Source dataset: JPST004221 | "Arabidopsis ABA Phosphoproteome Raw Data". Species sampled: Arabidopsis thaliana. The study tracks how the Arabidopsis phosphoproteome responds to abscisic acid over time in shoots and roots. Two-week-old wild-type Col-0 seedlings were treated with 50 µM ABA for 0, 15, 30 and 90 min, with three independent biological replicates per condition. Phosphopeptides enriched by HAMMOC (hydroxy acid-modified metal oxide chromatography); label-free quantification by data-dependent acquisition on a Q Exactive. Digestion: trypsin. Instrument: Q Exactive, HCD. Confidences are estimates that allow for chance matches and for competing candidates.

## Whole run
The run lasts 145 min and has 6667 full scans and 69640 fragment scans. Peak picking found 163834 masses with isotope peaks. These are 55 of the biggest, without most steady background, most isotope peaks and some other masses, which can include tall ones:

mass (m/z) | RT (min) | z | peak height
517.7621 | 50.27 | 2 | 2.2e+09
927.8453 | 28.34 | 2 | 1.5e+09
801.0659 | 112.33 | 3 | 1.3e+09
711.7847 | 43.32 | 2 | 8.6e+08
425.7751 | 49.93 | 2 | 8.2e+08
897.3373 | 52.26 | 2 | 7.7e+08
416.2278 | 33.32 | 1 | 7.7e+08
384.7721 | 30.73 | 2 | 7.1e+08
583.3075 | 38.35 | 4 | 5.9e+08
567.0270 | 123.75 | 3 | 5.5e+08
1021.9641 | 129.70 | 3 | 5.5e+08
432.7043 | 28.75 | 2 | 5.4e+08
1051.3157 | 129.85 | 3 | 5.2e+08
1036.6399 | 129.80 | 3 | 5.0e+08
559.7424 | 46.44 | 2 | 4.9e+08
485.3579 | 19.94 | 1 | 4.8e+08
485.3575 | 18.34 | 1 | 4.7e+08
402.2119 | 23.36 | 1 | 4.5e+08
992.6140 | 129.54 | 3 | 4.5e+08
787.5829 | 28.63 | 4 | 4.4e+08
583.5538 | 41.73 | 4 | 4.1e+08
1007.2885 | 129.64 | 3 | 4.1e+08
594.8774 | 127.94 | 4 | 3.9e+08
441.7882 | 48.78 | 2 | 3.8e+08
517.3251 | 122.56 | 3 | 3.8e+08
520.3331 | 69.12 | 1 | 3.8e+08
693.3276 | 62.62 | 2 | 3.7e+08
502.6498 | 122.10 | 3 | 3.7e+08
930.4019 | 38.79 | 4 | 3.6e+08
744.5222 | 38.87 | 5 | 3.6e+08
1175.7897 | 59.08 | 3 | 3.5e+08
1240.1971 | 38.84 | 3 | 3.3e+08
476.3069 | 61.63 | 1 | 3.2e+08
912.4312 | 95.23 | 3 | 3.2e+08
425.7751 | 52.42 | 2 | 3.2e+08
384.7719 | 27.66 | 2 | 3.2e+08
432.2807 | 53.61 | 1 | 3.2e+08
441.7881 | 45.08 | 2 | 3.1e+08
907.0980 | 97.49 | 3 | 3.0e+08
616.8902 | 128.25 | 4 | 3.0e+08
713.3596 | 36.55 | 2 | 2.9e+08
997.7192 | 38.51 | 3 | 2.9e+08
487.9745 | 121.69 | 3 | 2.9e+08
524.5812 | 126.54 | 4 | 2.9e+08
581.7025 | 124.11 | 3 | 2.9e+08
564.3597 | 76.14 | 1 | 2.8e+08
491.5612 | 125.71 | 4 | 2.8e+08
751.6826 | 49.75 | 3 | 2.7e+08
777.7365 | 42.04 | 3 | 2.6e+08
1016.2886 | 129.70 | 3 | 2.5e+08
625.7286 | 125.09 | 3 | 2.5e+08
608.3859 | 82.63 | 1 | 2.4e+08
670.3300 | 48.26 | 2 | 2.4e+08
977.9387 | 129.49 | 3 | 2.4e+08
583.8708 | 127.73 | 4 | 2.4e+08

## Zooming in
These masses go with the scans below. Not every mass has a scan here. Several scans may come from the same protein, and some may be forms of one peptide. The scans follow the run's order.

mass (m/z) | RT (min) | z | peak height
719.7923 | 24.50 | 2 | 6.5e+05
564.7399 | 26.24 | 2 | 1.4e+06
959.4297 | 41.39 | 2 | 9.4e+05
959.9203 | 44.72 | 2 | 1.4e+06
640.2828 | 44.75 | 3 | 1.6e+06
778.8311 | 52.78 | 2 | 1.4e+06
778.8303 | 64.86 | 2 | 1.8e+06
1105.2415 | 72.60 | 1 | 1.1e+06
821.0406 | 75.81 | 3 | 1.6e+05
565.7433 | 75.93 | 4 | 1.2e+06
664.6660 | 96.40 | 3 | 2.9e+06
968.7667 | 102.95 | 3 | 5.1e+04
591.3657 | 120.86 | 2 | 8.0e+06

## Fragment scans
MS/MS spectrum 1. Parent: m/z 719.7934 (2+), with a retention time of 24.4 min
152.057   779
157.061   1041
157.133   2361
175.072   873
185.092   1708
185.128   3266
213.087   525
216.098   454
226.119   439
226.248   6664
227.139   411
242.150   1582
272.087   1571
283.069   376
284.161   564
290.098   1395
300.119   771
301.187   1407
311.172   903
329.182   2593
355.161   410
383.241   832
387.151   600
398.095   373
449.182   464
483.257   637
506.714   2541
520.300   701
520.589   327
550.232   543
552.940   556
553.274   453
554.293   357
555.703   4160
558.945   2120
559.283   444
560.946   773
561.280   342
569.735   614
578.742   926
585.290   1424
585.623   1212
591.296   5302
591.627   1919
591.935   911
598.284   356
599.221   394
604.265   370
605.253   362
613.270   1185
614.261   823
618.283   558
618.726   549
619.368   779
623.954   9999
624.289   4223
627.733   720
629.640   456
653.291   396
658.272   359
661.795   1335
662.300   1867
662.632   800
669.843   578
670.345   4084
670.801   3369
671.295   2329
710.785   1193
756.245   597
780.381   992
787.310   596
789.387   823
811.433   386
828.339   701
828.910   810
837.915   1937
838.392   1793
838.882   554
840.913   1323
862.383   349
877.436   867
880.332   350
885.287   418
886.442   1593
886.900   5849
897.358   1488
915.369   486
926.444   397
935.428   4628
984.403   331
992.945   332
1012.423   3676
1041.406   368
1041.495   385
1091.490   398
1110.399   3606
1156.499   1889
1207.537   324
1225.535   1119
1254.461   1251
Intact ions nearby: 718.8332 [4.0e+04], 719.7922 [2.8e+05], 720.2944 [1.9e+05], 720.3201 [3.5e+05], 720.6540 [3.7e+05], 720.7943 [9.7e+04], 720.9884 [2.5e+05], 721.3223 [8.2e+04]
Best hit: LAGSPQEKDDDS(ph)P
Conf.: very strong
Source protein: Acyl-CoA-binding domain-containing protein 4 (ACBP4, Q9MA55)
Assigned peaks:
283.069 → y2+
398.095 → y3+
756.245 → y6+
885.287 → y7+
1110.399 → y9+
555.703 → y9++
599.221 → y10++
1254.461 → y11+
627.733 → y11++
185.128 → b2+
242.150 → b3+
329.182 → b4+
554.293 → b6+
811.433 → b8+
185.092 → y2-H3PO4+
300.119 → y3-H3PO4+
658.272 → y6-H3PO4+
787.310 → y7-H3PO4+
915.369 → y8-H3PO4+
1012.423 → y9-H3PO4+
506.714 → y9-H3PO4++
550.232 → y10-H3PO4++
578.742 → y11-H3PO4++
618.726 → y11-H2O++
614.261 → y12-H3PO4++
311.172 → b4-H2O+
1225.535 → b12-H3PO4+
613.270 → b12-H3PO4++
157.133 → a2+
301.187 → a4+
670.801 → precursor-H3PO4++
710.785 → precursor-H2O++
216.098 → int(AGS)
355.161 → int(PQE)
483.257 → int(PQEK)
598.284 → int(PQEKD)

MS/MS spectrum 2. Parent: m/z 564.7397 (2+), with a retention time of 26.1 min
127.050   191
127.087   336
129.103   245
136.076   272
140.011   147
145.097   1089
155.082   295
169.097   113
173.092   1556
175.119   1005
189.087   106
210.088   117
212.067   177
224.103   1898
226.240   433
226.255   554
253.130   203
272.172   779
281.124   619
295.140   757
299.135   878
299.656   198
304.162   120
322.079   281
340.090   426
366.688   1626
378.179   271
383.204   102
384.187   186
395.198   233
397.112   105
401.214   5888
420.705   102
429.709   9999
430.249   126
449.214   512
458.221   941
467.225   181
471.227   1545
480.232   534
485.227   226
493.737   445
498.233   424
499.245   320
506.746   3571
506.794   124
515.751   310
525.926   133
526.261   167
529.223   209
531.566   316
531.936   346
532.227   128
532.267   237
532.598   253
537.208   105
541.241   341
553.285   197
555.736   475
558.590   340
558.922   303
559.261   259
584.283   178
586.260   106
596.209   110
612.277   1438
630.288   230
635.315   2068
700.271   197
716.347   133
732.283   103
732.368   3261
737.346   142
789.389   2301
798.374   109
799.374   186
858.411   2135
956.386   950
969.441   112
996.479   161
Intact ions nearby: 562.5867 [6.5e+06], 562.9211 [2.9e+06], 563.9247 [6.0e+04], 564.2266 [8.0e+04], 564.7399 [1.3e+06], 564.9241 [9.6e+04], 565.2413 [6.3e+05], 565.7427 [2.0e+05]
Best hit: ATS(ph)GPAYPER
Conf.: very strong
Source protein: Acyl-CoA-binding domain-containing protein 4 (ACBP4, Q9MA55)
Assigned peaks:
175.119 → y1+
304.162 → y2+
401.214 → y3+
635.315 → y5+
732.368 → y6+
366.688 → y6++
789.389 → y7+
395.198 → y7++
956.386 → y8+
529.223 → y9++
173.092 → b2+
340.090 → b3+
397.112 → b4+
383.204 → y3-H2O+
384.187 → y3-NH3+
858.411 → y8-H3PO4+
429.709 → y8-H3PO4++
480.232 → y9-H3PO4++
155.082 → b2-H2O+
322.079 → b3-H2O+
299.135 → b4-H3PO4+
467.225 → b6-H3PO4+
630.288 → b7-H3PO4+
145.097 → a2+
515.751 → precursor-H3PO4++
555.736 → precursor-H2O++
169.097 → int(PA)
136.076 → Imm-Y

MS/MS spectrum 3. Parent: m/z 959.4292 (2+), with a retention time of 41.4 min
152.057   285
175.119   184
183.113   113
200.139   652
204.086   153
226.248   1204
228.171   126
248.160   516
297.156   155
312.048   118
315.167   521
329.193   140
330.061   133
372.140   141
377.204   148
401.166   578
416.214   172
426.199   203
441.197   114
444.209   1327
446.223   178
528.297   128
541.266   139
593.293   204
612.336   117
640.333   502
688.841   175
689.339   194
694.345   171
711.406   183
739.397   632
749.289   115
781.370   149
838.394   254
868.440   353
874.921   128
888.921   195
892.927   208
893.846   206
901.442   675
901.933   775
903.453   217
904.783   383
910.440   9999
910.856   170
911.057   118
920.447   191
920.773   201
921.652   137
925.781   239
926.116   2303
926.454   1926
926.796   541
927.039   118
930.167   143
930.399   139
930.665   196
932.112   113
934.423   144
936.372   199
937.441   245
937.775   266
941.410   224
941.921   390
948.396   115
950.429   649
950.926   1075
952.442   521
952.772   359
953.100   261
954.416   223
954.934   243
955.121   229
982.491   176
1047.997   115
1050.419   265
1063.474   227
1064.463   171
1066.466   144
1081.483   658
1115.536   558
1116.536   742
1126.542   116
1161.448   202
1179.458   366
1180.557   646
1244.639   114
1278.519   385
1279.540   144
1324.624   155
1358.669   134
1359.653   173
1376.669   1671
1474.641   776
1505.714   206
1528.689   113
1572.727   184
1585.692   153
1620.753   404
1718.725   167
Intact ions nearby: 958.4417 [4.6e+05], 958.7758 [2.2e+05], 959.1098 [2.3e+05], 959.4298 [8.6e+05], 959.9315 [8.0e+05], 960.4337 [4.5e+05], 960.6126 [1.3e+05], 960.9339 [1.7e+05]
Best hit: AKDEPVVENGST(ph)FSETK
Conf.: weak
Competing matches: AKDEPVVENGSTFS(ph)ETK, weak
These differ only in where the modification sits.
Source protein: Acyl-CoA-binding domain-containing protein 4 (ACBP4, Q9MA55)
Assigned peaks (first sequence):
248.160 → y2+
377.204 → y3+
936.372 → y8+
1050.419 → y9+
1179.458 → y10+
1278.519 → y11+
1474.641 → y13+
1718.725 → y15+
200.139 → b2+
315.167 → b3+
444.209 → b4+
541.266 → b5+
640.333 → b6+
739.397 → b7+
868.440 → b8+
982.491 → b9+
1126.542 → b11+
446.223 → y4-H2O+
593.293 → y5-H2O+
694.345 → y6-H3PO4+
781.370 → y7-H3PO4+
838.394 → y8-H3PO4+
952.442 → y9-H3PO4+
1081.483 → y10-H3PO4+
1161.448 → y10-H2O+
1180.557 → y11-H3PO4+
1376.669 → y13-H3PO4+
688.841 → y13-H3PO4++
1505.714 → y14-H3PO4+
1585.692 → y14-H2O+
1620.753 → y15-H3PO4+
874.921 → y16-H3PO4++
183.113 → b2-NH3+
297.156 → b3-H2O+
426.199 → b4-H2O+
1572.727 → b15-H3PO4+
416.214 → a4+
612.336 → a6+
711.406 → a7+
910.440 → precursor-H3PO4++
950.429 → precursor-H2O++
950.926 → precursor-NH3++
441.197 → int(DEPV)
689.339 → y13-H3PO4++ iso1

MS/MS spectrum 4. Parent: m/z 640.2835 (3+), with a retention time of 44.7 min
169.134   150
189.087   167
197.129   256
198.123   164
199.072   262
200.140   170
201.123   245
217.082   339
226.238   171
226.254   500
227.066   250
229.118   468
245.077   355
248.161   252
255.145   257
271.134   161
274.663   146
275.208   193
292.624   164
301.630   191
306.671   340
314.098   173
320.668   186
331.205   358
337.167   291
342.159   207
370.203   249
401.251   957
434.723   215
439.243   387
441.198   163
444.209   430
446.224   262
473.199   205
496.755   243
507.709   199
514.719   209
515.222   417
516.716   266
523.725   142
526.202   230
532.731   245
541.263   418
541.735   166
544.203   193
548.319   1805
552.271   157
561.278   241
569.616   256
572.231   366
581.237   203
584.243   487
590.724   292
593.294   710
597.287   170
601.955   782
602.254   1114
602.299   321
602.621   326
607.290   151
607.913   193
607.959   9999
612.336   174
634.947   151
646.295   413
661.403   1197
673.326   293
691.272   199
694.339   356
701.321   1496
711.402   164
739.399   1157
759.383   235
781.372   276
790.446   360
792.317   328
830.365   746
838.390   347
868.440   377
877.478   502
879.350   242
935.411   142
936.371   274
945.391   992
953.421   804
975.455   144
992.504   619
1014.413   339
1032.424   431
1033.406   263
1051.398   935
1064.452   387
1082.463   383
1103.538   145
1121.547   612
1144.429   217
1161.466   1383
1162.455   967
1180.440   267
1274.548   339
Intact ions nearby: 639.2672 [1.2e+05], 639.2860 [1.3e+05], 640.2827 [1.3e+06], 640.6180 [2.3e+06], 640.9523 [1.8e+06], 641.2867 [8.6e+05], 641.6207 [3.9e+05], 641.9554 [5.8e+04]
Best hit: AKDEPVVEN(deam)GSTFS(ph)ETK
Conf.: strong
Source protein: Acyl-CoA-binding domain-containing protein 4 (ACBP4, Q9MA55)
Assigned peaks:
248.161 → y2+
544.203 → y4+
691.272 → y5+
792.317 → y6+
879.350 → y7+
936.371 → y8+
1051.398 → y9+
526.202 → y9++
1180.440 → y10+
590.724 → y10++
200.140 → b2+
444.209 → b4+
541.263 → b5+
271.134 → b5++
320.668 → b6++
739.399 → b7+
370.203 → b7++
868.440 → b8+
434.723 → b8++
446.224 → y4-H3PO4+
593.294 → y5-H3PO4+
694.339 → y6-H3PO4+
781.372 → y7-H3PO4+
838.390 → y8-H3PO4+
953.421 → y9-H3PO4+
1082.463 → y10-H3PO4+
541.735 → y10-H3PO4++
711.402 → a7+
441.198 → int(DEPV)
597.287 → int(PVVEN(deam)G)

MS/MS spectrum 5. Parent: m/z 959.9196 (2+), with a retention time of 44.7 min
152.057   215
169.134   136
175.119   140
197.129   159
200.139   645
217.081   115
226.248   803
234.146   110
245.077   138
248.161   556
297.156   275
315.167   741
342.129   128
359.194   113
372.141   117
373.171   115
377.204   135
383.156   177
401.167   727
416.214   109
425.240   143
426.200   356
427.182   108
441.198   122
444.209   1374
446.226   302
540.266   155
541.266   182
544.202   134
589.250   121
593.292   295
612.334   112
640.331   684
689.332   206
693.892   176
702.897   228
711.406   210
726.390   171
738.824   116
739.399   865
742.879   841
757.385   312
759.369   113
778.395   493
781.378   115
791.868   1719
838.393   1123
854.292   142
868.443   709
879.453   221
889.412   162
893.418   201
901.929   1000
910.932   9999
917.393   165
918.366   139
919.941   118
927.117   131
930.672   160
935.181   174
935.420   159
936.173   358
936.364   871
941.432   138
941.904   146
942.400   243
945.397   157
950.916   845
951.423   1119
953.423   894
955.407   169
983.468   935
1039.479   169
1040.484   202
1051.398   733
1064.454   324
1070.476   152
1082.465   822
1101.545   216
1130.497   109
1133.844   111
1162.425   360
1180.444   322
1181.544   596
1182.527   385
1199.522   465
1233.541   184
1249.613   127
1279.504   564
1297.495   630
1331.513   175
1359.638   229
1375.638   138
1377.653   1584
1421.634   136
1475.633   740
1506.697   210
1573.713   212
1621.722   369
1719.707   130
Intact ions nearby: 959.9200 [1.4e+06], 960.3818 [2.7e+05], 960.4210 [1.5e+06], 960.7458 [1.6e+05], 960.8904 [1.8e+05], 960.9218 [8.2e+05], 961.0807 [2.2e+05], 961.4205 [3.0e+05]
Same neutral mass as scan 4, in a different charge state and at about the same time. Recurring here: scan 4's b5+, b7+, b8+, y2+, y4+, y8+, y9+ and y10+.
Best hit: AKDEPVVEN(deam)GSTFS(ph)ETK
Conf.: strong
Source protein: Acyl-CoA-binding domain-containing protein 4 (ACBP4, Q9MA55)
Assigned peaks:
248.161 → y2+
377.204 → y3+
544.202 → y4+
936.364 → y8+
1051.398 → y9+
1180.444 → y10+
1279.504 → y11+
1475.633 → y13+
1719.707 → y15+
200.139 → b2+
315.167 → b3+
444.209 → b4+
541.266 → b5+
640.331 → b6+
739.399 → b7+
868.443 → b8+
983.468 → b9+
1040.484 → b10+
1375.638 → b13+
359.194 → y3-H2O+
446.226 → y4-H3PO4+
593.292 → y5-H3PO4+
781.378 → y7-H3PO4+
838.393 → y8-H3PO4+
918.366 → y8-H2O+
953.423 → y9-H3PO4+
1082.465 → y10-H3PO4+
1162.425 → y10-H2O+
1377.653 → y13-H3PO4+
689.332 → y13-H3PO4++
1506.697 → y14-H3PO4+
1621.722 → y15-H3PO4+
297.156 → b3-H2O+
426.200 → b4-H2O+
427.182 → b4-NH3+
1573.713 → b15-H3PO4+
416.214 → a4+
612.334 → a6+
711.406 → a7+
910.932 → precursor-H3PO4++
950.916 → precursor-H2O++
169.134 → int(PV-CO)
197.129 → int(PV)
217.081 → int(DE-CO)
245.077 → int(DE)
342.129 → int(DEP)
373.171 → int(KDE)
401.167 → int(VEN(deam)G)
425.240 → int(EPVV)
441.198 → int(DEPV)
540.266 → int(PVVEN(deam))
951.423 → precursor-H2O++ iso1

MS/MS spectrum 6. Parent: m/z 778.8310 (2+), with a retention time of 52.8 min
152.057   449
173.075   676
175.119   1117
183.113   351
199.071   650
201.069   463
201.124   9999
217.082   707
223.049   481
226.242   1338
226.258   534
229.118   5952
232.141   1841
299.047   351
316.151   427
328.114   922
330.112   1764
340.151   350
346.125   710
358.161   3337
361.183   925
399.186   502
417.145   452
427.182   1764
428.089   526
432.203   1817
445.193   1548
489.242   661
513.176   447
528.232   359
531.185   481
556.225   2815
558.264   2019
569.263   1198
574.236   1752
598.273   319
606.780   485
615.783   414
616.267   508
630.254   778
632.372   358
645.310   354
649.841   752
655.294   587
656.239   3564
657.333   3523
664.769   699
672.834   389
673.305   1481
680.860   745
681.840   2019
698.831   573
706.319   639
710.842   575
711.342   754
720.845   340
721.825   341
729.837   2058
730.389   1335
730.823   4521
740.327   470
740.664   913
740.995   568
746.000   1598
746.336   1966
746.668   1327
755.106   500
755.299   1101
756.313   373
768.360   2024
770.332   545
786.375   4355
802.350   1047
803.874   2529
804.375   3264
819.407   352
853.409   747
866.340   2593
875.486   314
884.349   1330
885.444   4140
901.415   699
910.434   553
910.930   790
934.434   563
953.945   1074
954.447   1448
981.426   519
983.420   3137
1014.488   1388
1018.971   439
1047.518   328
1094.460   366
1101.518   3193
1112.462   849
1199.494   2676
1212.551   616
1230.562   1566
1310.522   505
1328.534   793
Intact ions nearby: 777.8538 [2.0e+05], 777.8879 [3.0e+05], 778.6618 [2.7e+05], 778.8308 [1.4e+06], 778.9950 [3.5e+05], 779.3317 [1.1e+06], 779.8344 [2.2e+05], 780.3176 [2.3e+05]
Best hit: DIESEVEVS(ph)QEGR
Conf.: very strong
Source protein: Acyl-CoA-binding domain-containing protein 4 (ACBP4, Q9MA55)
Assigned peaks:
175.119 → y1+
232.141 → y2+
361.183 → y3+
489.242 → y4+
656.239 → y5+
884.349 → y7+
983.420 → y8+
1112.462 → y9+
1199.494 → y10+
1328.534 → y11+
664.769 → y11++
229.118 → b2+
358.161 → b3+
445.193 → b4+
574.236 → b5+
673.305 → b6+
802.350 → b7+
901.415 → b8+
558.264 → y5-H3PO4+
657.333 → y6-H3PO4+
786.375 → y7-H3PO4+
866.340 → y7-H2O+
885.444 → y8-H3PO4+
1014.488 → y9-H3PO4+
1094.460 → y9-H2O+
1101.518 → y10-H3PO4+
1230.562 → y11-H3PO4+
1310.522 → y11-H2O+
615.783 → y11-H3PO4++
340.151 → b3-H2O+
427.182 → b4-H2O+
556.225 → b5-H2O+
655.294 → b6-H2O+
201.124 → a2+
645.310 → a6+
729.837 → precursor-H3PO4++
199.071 → int(ES-H2O)
217.082 → int(ES)
316.151 → int(SEV)
328.114 → int(ESE-H2O)
346.125 → int(ESE)

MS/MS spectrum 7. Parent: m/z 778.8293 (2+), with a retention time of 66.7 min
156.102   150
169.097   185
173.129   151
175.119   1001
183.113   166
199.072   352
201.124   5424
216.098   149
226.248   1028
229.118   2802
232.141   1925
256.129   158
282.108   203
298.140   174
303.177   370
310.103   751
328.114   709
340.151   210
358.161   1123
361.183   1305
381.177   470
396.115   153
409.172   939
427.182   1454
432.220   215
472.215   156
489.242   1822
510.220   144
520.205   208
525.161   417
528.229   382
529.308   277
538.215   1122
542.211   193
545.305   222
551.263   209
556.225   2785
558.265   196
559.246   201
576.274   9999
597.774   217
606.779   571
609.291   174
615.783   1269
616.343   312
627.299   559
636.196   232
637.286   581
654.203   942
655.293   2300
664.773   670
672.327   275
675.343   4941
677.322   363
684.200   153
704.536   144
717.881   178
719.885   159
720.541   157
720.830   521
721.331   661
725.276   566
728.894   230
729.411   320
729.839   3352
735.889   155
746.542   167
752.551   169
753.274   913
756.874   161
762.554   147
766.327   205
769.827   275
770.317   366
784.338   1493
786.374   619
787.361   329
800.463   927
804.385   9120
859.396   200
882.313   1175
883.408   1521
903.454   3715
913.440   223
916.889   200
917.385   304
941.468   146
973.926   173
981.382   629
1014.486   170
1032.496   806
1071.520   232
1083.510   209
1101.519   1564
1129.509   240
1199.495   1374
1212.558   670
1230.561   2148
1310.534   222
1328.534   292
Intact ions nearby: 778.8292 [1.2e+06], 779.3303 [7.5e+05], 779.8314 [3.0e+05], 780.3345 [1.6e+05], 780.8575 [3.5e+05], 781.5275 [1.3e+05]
The same precursor as scan 6, but 14 min later. A modification may sit on another residue here, which would move the fragments between the two sites. Recurring here: that scan's b3+, y1+, y2+, y3+, y4+, y10+, y11+ and y11++.
Best hit: DIES(ph)EVEVSQEGR
Conf.: very strong
Source protein: Acyl-CoA-binding domain-containing protein 4 (ACBP4, Q9MA55)
Assigned peaks:
175.119 → y1+
232.141 → y2+
361.183 → y3+
489.242 → y4+
576.274 → y5+
675.343 → y6+
804.385 → y7+
903.454 → y8+
1032.496 → y9+
1199.495 → y10+
1328.534 → y11+
664.773 → y11++
229.118 → b2+
358.161 → b3+
525.161 → b4+
654.203 → b5+
753.274 → b6+
882.313 → b7+
981.382 → b8+
472.215 → y4-NH3+
558.265 → y5-H2O+
559.246 → y5-NH3+
786.374 → y7-H2O+
787.361 → y7-NH3+
1014.486 → y9-H2O+
1101.519 → y10-H3PO4+
551.263 → y10-H3PO4++
1230.561 → y11-H3PO4+
1310.534 → y11-H2O+
615.783 → y11-H3PO4++
672.327 → y12-H3PO4++
340.151 → b3-H2O+
427.182 → b4-H3PO4+
556.225 → b5-H3PO4+
636.196 → b5-H2O+
655.293 → b6-H3PO4+
784.338 → b7-H3PO4+
883.408 → b8-H3PO4+
201.124 → a2+
725.276 → a6+
729.839 → precursor-H3PO4++
769.827 → precursor-H2O++
770.317 → precursor-NH3++
216.098 → int(SQ)
396.115 → int(S(ph)EV)

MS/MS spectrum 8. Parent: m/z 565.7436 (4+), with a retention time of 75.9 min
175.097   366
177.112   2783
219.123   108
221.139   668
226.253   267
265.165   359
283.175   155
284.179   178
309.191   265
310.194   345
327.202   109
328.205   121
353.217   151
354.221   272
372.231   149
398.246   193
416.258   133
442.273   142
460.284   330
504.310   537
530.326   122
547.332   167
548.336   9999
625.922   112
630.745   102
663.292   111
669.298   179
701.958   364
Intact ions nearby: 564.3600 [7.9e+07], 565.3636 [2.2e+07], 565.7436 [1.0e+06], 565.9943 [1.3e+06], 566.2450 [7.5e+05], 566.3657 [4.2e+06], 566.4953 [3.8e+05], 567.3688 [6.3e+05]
Best hit: GVLDHVSEYFDC(cam)SHGSS(ph)KR
Conf.: weak
Competing matches: GVLDHVSEYFDC(cam)SHGS(ph)SKR, very weak; GVLDHVSEYFDC(cam)S(ph)HGSSKR, very weak
These differ only in where the modification sits.
Source protein: Heavy metal-associated isoprenylated plant protein 25 (HIPP25, O49613)
Assigned peaks (first sequence):
630.745 → y10++
625.922 → y15+++
701.958 → y17+++
372.231 → y3-H3PO4+
663.292 → y11-H3PO4++

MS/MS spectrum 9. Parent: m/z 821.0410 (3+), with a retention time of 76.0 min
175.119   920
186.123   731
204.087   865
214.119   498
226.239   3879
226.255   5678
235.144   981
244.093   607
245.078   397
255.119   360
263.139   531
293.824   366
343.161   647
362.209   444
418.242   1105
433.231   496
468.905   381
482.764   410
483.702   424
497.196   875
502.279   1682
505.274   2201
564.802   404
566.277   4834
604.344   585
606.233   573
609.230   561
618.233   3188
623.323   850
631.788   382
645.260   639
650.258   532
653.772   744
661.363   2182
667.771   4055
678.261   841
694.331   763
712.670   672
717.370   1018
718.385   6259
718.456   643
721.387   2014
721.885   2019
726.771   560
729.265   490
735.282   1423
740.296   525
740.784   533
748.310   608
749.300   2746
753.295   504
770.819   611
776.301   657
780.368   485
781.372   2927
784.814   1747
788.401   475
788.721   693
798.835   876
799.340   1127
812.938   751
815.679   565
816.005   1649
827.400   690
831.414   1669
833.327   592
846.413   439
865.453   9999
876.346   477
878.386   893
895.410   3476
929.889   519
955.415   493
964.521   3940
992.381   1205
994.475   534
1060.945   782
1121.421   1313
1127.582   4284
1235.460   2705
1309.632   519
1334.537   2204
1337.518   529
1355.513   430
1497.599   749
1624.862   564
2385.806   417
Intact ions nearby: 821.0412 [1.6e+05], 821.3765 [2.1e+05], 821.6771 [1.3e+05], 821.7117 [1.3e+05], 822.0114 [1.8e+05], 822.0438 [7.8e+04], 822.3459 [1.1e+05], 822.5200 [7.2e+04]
Best hit: SFHSM(ox)AADEENVYVFGGVSATAR
Conf.: very strong
Source protein: Thiohydroximate-O-sulfate sulfur/sulfate-lyase (nitrile-forming) NSP1 (NSP1, Q9SDM9) (or a close relative)
Assigned peaks:
175.119 → y1+
418.242 → y4+
505.274 → y5+
604.344 → y6+
661.363 → y7+
718.385 → y8+
865.453 → y9+
433.231 → y9++
964.521 → y10+
482.764 → y10++
1127.582 → y11+
606.233 → b5+
748.310 → b7+
992.381 → b9+
1121.421 → b10+
1235.460 → b11+
618.233 → b11++
1334.537 → b12+
667.771 → b12++
1497.599 → b13+
749.300 → b13++
798.835 → b14++
799.340 → b8-CH4SO+
609.230 → b11-H2O++
740.296 → b13-H2O++
740.784 → b13-NH3++
186.123 → int(NV-CO)
214.119 → int(NV)
235.144 → int(VY-CO)
244.093 → int(EN)
245.078 → int(DE)
263.139 → int(VY)
343.161 → int(ENV)
362.209 → int(VYV)

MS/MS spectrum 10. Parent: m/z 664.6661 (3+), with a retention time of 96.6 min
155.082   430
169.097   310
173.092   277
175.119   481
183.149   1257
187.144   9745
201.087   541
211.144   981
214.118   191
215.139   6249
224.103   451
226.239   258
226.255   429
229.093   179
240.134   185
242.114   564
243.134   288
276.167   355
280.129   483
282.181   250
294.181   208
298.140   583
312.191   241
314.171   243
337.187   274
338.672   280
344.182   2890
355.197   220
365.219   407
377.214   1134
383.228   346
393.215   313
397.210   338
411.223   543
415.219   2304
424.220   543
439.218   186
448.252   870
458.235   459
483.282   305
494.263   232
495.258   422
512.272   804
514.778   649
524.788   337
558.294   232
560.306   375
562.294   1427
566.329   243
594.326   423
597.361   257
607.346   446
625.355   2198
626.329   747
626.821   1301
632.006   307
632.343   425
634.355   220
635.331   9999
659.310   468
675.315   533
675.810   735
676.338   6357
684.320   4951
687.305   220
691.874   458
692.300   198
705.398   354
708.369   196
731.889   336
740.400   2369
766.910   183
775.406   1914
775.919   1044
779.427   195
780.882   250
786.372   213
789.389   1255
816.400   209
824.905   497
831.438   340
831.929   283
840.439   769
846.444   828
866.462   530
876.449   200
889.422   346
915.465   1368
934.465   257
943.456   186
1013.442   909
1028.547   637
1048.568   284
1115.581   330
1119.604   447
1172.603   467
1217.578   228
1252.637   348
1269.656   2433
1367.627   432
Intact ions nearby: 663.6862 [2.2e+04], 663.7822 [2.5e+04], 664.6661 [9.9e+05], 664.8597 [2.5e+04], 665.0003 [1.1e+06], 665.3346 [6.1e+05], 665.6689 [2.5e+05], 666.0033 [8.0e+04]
Best hit: TLEAPLPGSLS(ph)AVNNATTR
Conf.: very strong
Source protein: Acyl-CoA-binding domain-containing protein 4 (ACBP4, Q9MA55)
Assigned peaks:
175.119 → y1+
276.167 → y2+
377.214 → y3+
448.252 → y4+
562.294 → y5+
676.338 → y6+
338.672 → y6++
775.406 → y7+
846.444 → y8+
1013.442 → y9+
1367.627 → y13+
684.320 → y13++
789.389 → y15++
824.905 → y16++
889.422 → y17++
215.139 → b2+
344.182 → b3+
415.219 → b4+
512.272 → b5+
625.355 → b6+
779.427 → b8+
866.462 → b9+
1217.578 → b12+
659.310 → y6-NH3+
915.465 → y9-H3PO4+
458.235 → y9-H3PO4++
1028.547 → y10-H3PO4+
514.778 → y10-H3PO4++
1115.581 → y11-H3PO4+
558.294 → y11-H3PO4++
1172.603 → y12-H3PO4+
1269.656 → y13-H3PO4+
635.331 → y13-H3PO4++
675.315 → y13-H2O++
675.810 → y13-NH3++
691.874 → y14-H3PO4++
740.400 → y15-H3PO4++
780.882 → y15-NH3++
775.919 → y16-H3PO4++
816.400 → y16-NH3++
840.439 → y17-H3PO4++
397.210 → b4-H2O+
494.263 → b5-H2O+
607.346 → b6-H2O+
1048.568 → b11-H3PO4+
1119.604 → b12-H3PO4+
187.144 → a2+
597.361 → a6+
632.006 → precursor-H3PO4+++
155.082 → int(PG)
169.097 → int(AP)
173.092 → int(AT)
183.149 → int(PL-CO)
201.087 → int(EA)
211.144 → int(PL)
214.118 → int(VN)
224.103 → int(PGS-H2O)
229.093 → int(NN)
242.114 → int(PGS)
243.134 → int(LE)
280.129 → int(EAP-H2O)
282.181 → int(APL)
298.140 → int(EAP)
314.171 → int(LEA)
355.197 → int(LPGS)
365.219 → int(PLPG)
411.223 → int(LEAP)
632.343 → precursor-H3PO4+++ iso1

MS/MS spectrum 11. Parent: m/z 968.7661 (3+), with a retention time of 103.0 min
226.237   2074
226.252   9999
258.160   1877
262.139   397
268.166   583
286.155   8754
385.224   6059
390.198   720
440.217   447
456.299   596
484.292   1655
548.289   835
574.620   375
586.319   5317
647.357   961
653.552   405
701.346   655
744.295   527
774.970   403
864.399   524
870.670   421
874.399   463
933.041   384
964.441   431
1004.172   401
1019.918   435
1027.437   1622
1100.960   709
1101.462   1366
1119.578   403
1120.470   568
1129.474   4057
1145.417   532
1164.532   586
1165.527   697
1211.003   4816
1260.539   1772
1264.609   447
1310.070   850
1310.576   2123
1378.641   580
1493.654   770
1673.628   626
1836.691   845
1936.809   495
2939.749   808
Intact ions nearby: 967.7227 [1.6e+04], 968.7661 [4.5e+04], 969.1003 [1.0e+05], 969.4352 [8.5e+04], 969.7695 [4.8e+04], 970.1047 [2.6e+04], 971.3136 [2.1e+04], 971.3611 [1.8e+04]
Best hit: VWVVYGFN(deam)GC(cam)EVDDVHYYDPVQDK
Conf.: strong
Source protein: Thiohydroximate-O-sulfate sulfur/sulfate-lyase (nitrile-forming) NSP1 (NSP1, Q9SDM9) (or a close relative)
Assigned peaks:
262.139 → y2+
390.198 → y3+
586.319 → y5+
701.346 → y6+
1164.532 → y9+
1493.654 → y12+
1100.960 → y18++
1129.474 → y19++
1211.003 → y20++
1260.539 → y21++
1310.070 → y22++
286.155 → b2+
385.224 → b3+
484.292 → b4+
647.357 → b5+
1120.470 → y19-H2O++
258.160 → a2+
456.299 → a4+
440.217 → int(DPVQ)
548.289 → int(WVVY)
1101.462 → y18++ iso1
1165.527 → y9+ iso1
1310.576 → y22++ iso1

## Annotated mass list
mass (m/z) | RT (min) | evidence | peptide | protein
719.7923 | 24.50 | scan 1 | LAGSPQEKDDDS(ph)P | ACBP4
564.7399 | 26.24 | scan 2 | ATS(ph)GPAYPER | ACBP4
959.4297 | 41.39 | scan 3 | AKDEPVVENGST(ph)FSETK (site uncertain) | ACBP4
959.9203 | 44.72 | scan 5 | AKDEPVVEN(deam)GSTFS(ph)ETK | ACBP4
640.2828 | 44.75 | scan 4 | AKDEPVVEN(deam)GSTFS(ph)ETK | ACBP4
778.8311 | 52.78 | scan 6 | DIESEVEVS(ph)QEGR | ACBP4
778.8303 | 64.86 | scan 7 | DIES(ph)EVEVSQEGR | ACBP4
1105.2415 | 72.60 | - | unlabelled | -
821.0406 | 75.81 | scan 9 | SFHSM(ox)AADEENVYVFGGVSATAR | NSP1 (or a close relative)
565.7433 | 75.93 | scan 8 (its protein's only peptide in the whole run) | GVLDHVSEYFDC(cam)SHGSS(ph)KR (site uncertain) | HIPP25 (rests on one peptide)
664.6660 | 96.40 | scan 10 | TLEAPLPGSLS(ph)AVNNATTR | ACBP4
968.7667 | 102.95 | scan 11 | VWVVYGFN(deam)GC(cam)EVDDVHYYDPVQDK | NSP1 (or a close relative)
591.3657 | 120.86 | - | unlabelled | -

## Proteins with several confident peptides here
- Scans 1, 2, 3, 4, 5, 6, 7 and 10: 5 peptides of Acyl-CoA-binding domain-containing protein 4 (ACBP4, Q9MA55). These scans cover residues 6-15, 124-140, 493-524 and 656-668 of its 668 residues.
- Scans 9 and 11: 2 peptides of Thiohydroximate-O-sulfate sulfur/sulfate-lyase (nitrile-forming) NSP1 (NSP1, Q9SDM9). These scans cover residues 270-292 and 331-354 of its 470 residues. Each could also come from a close relative.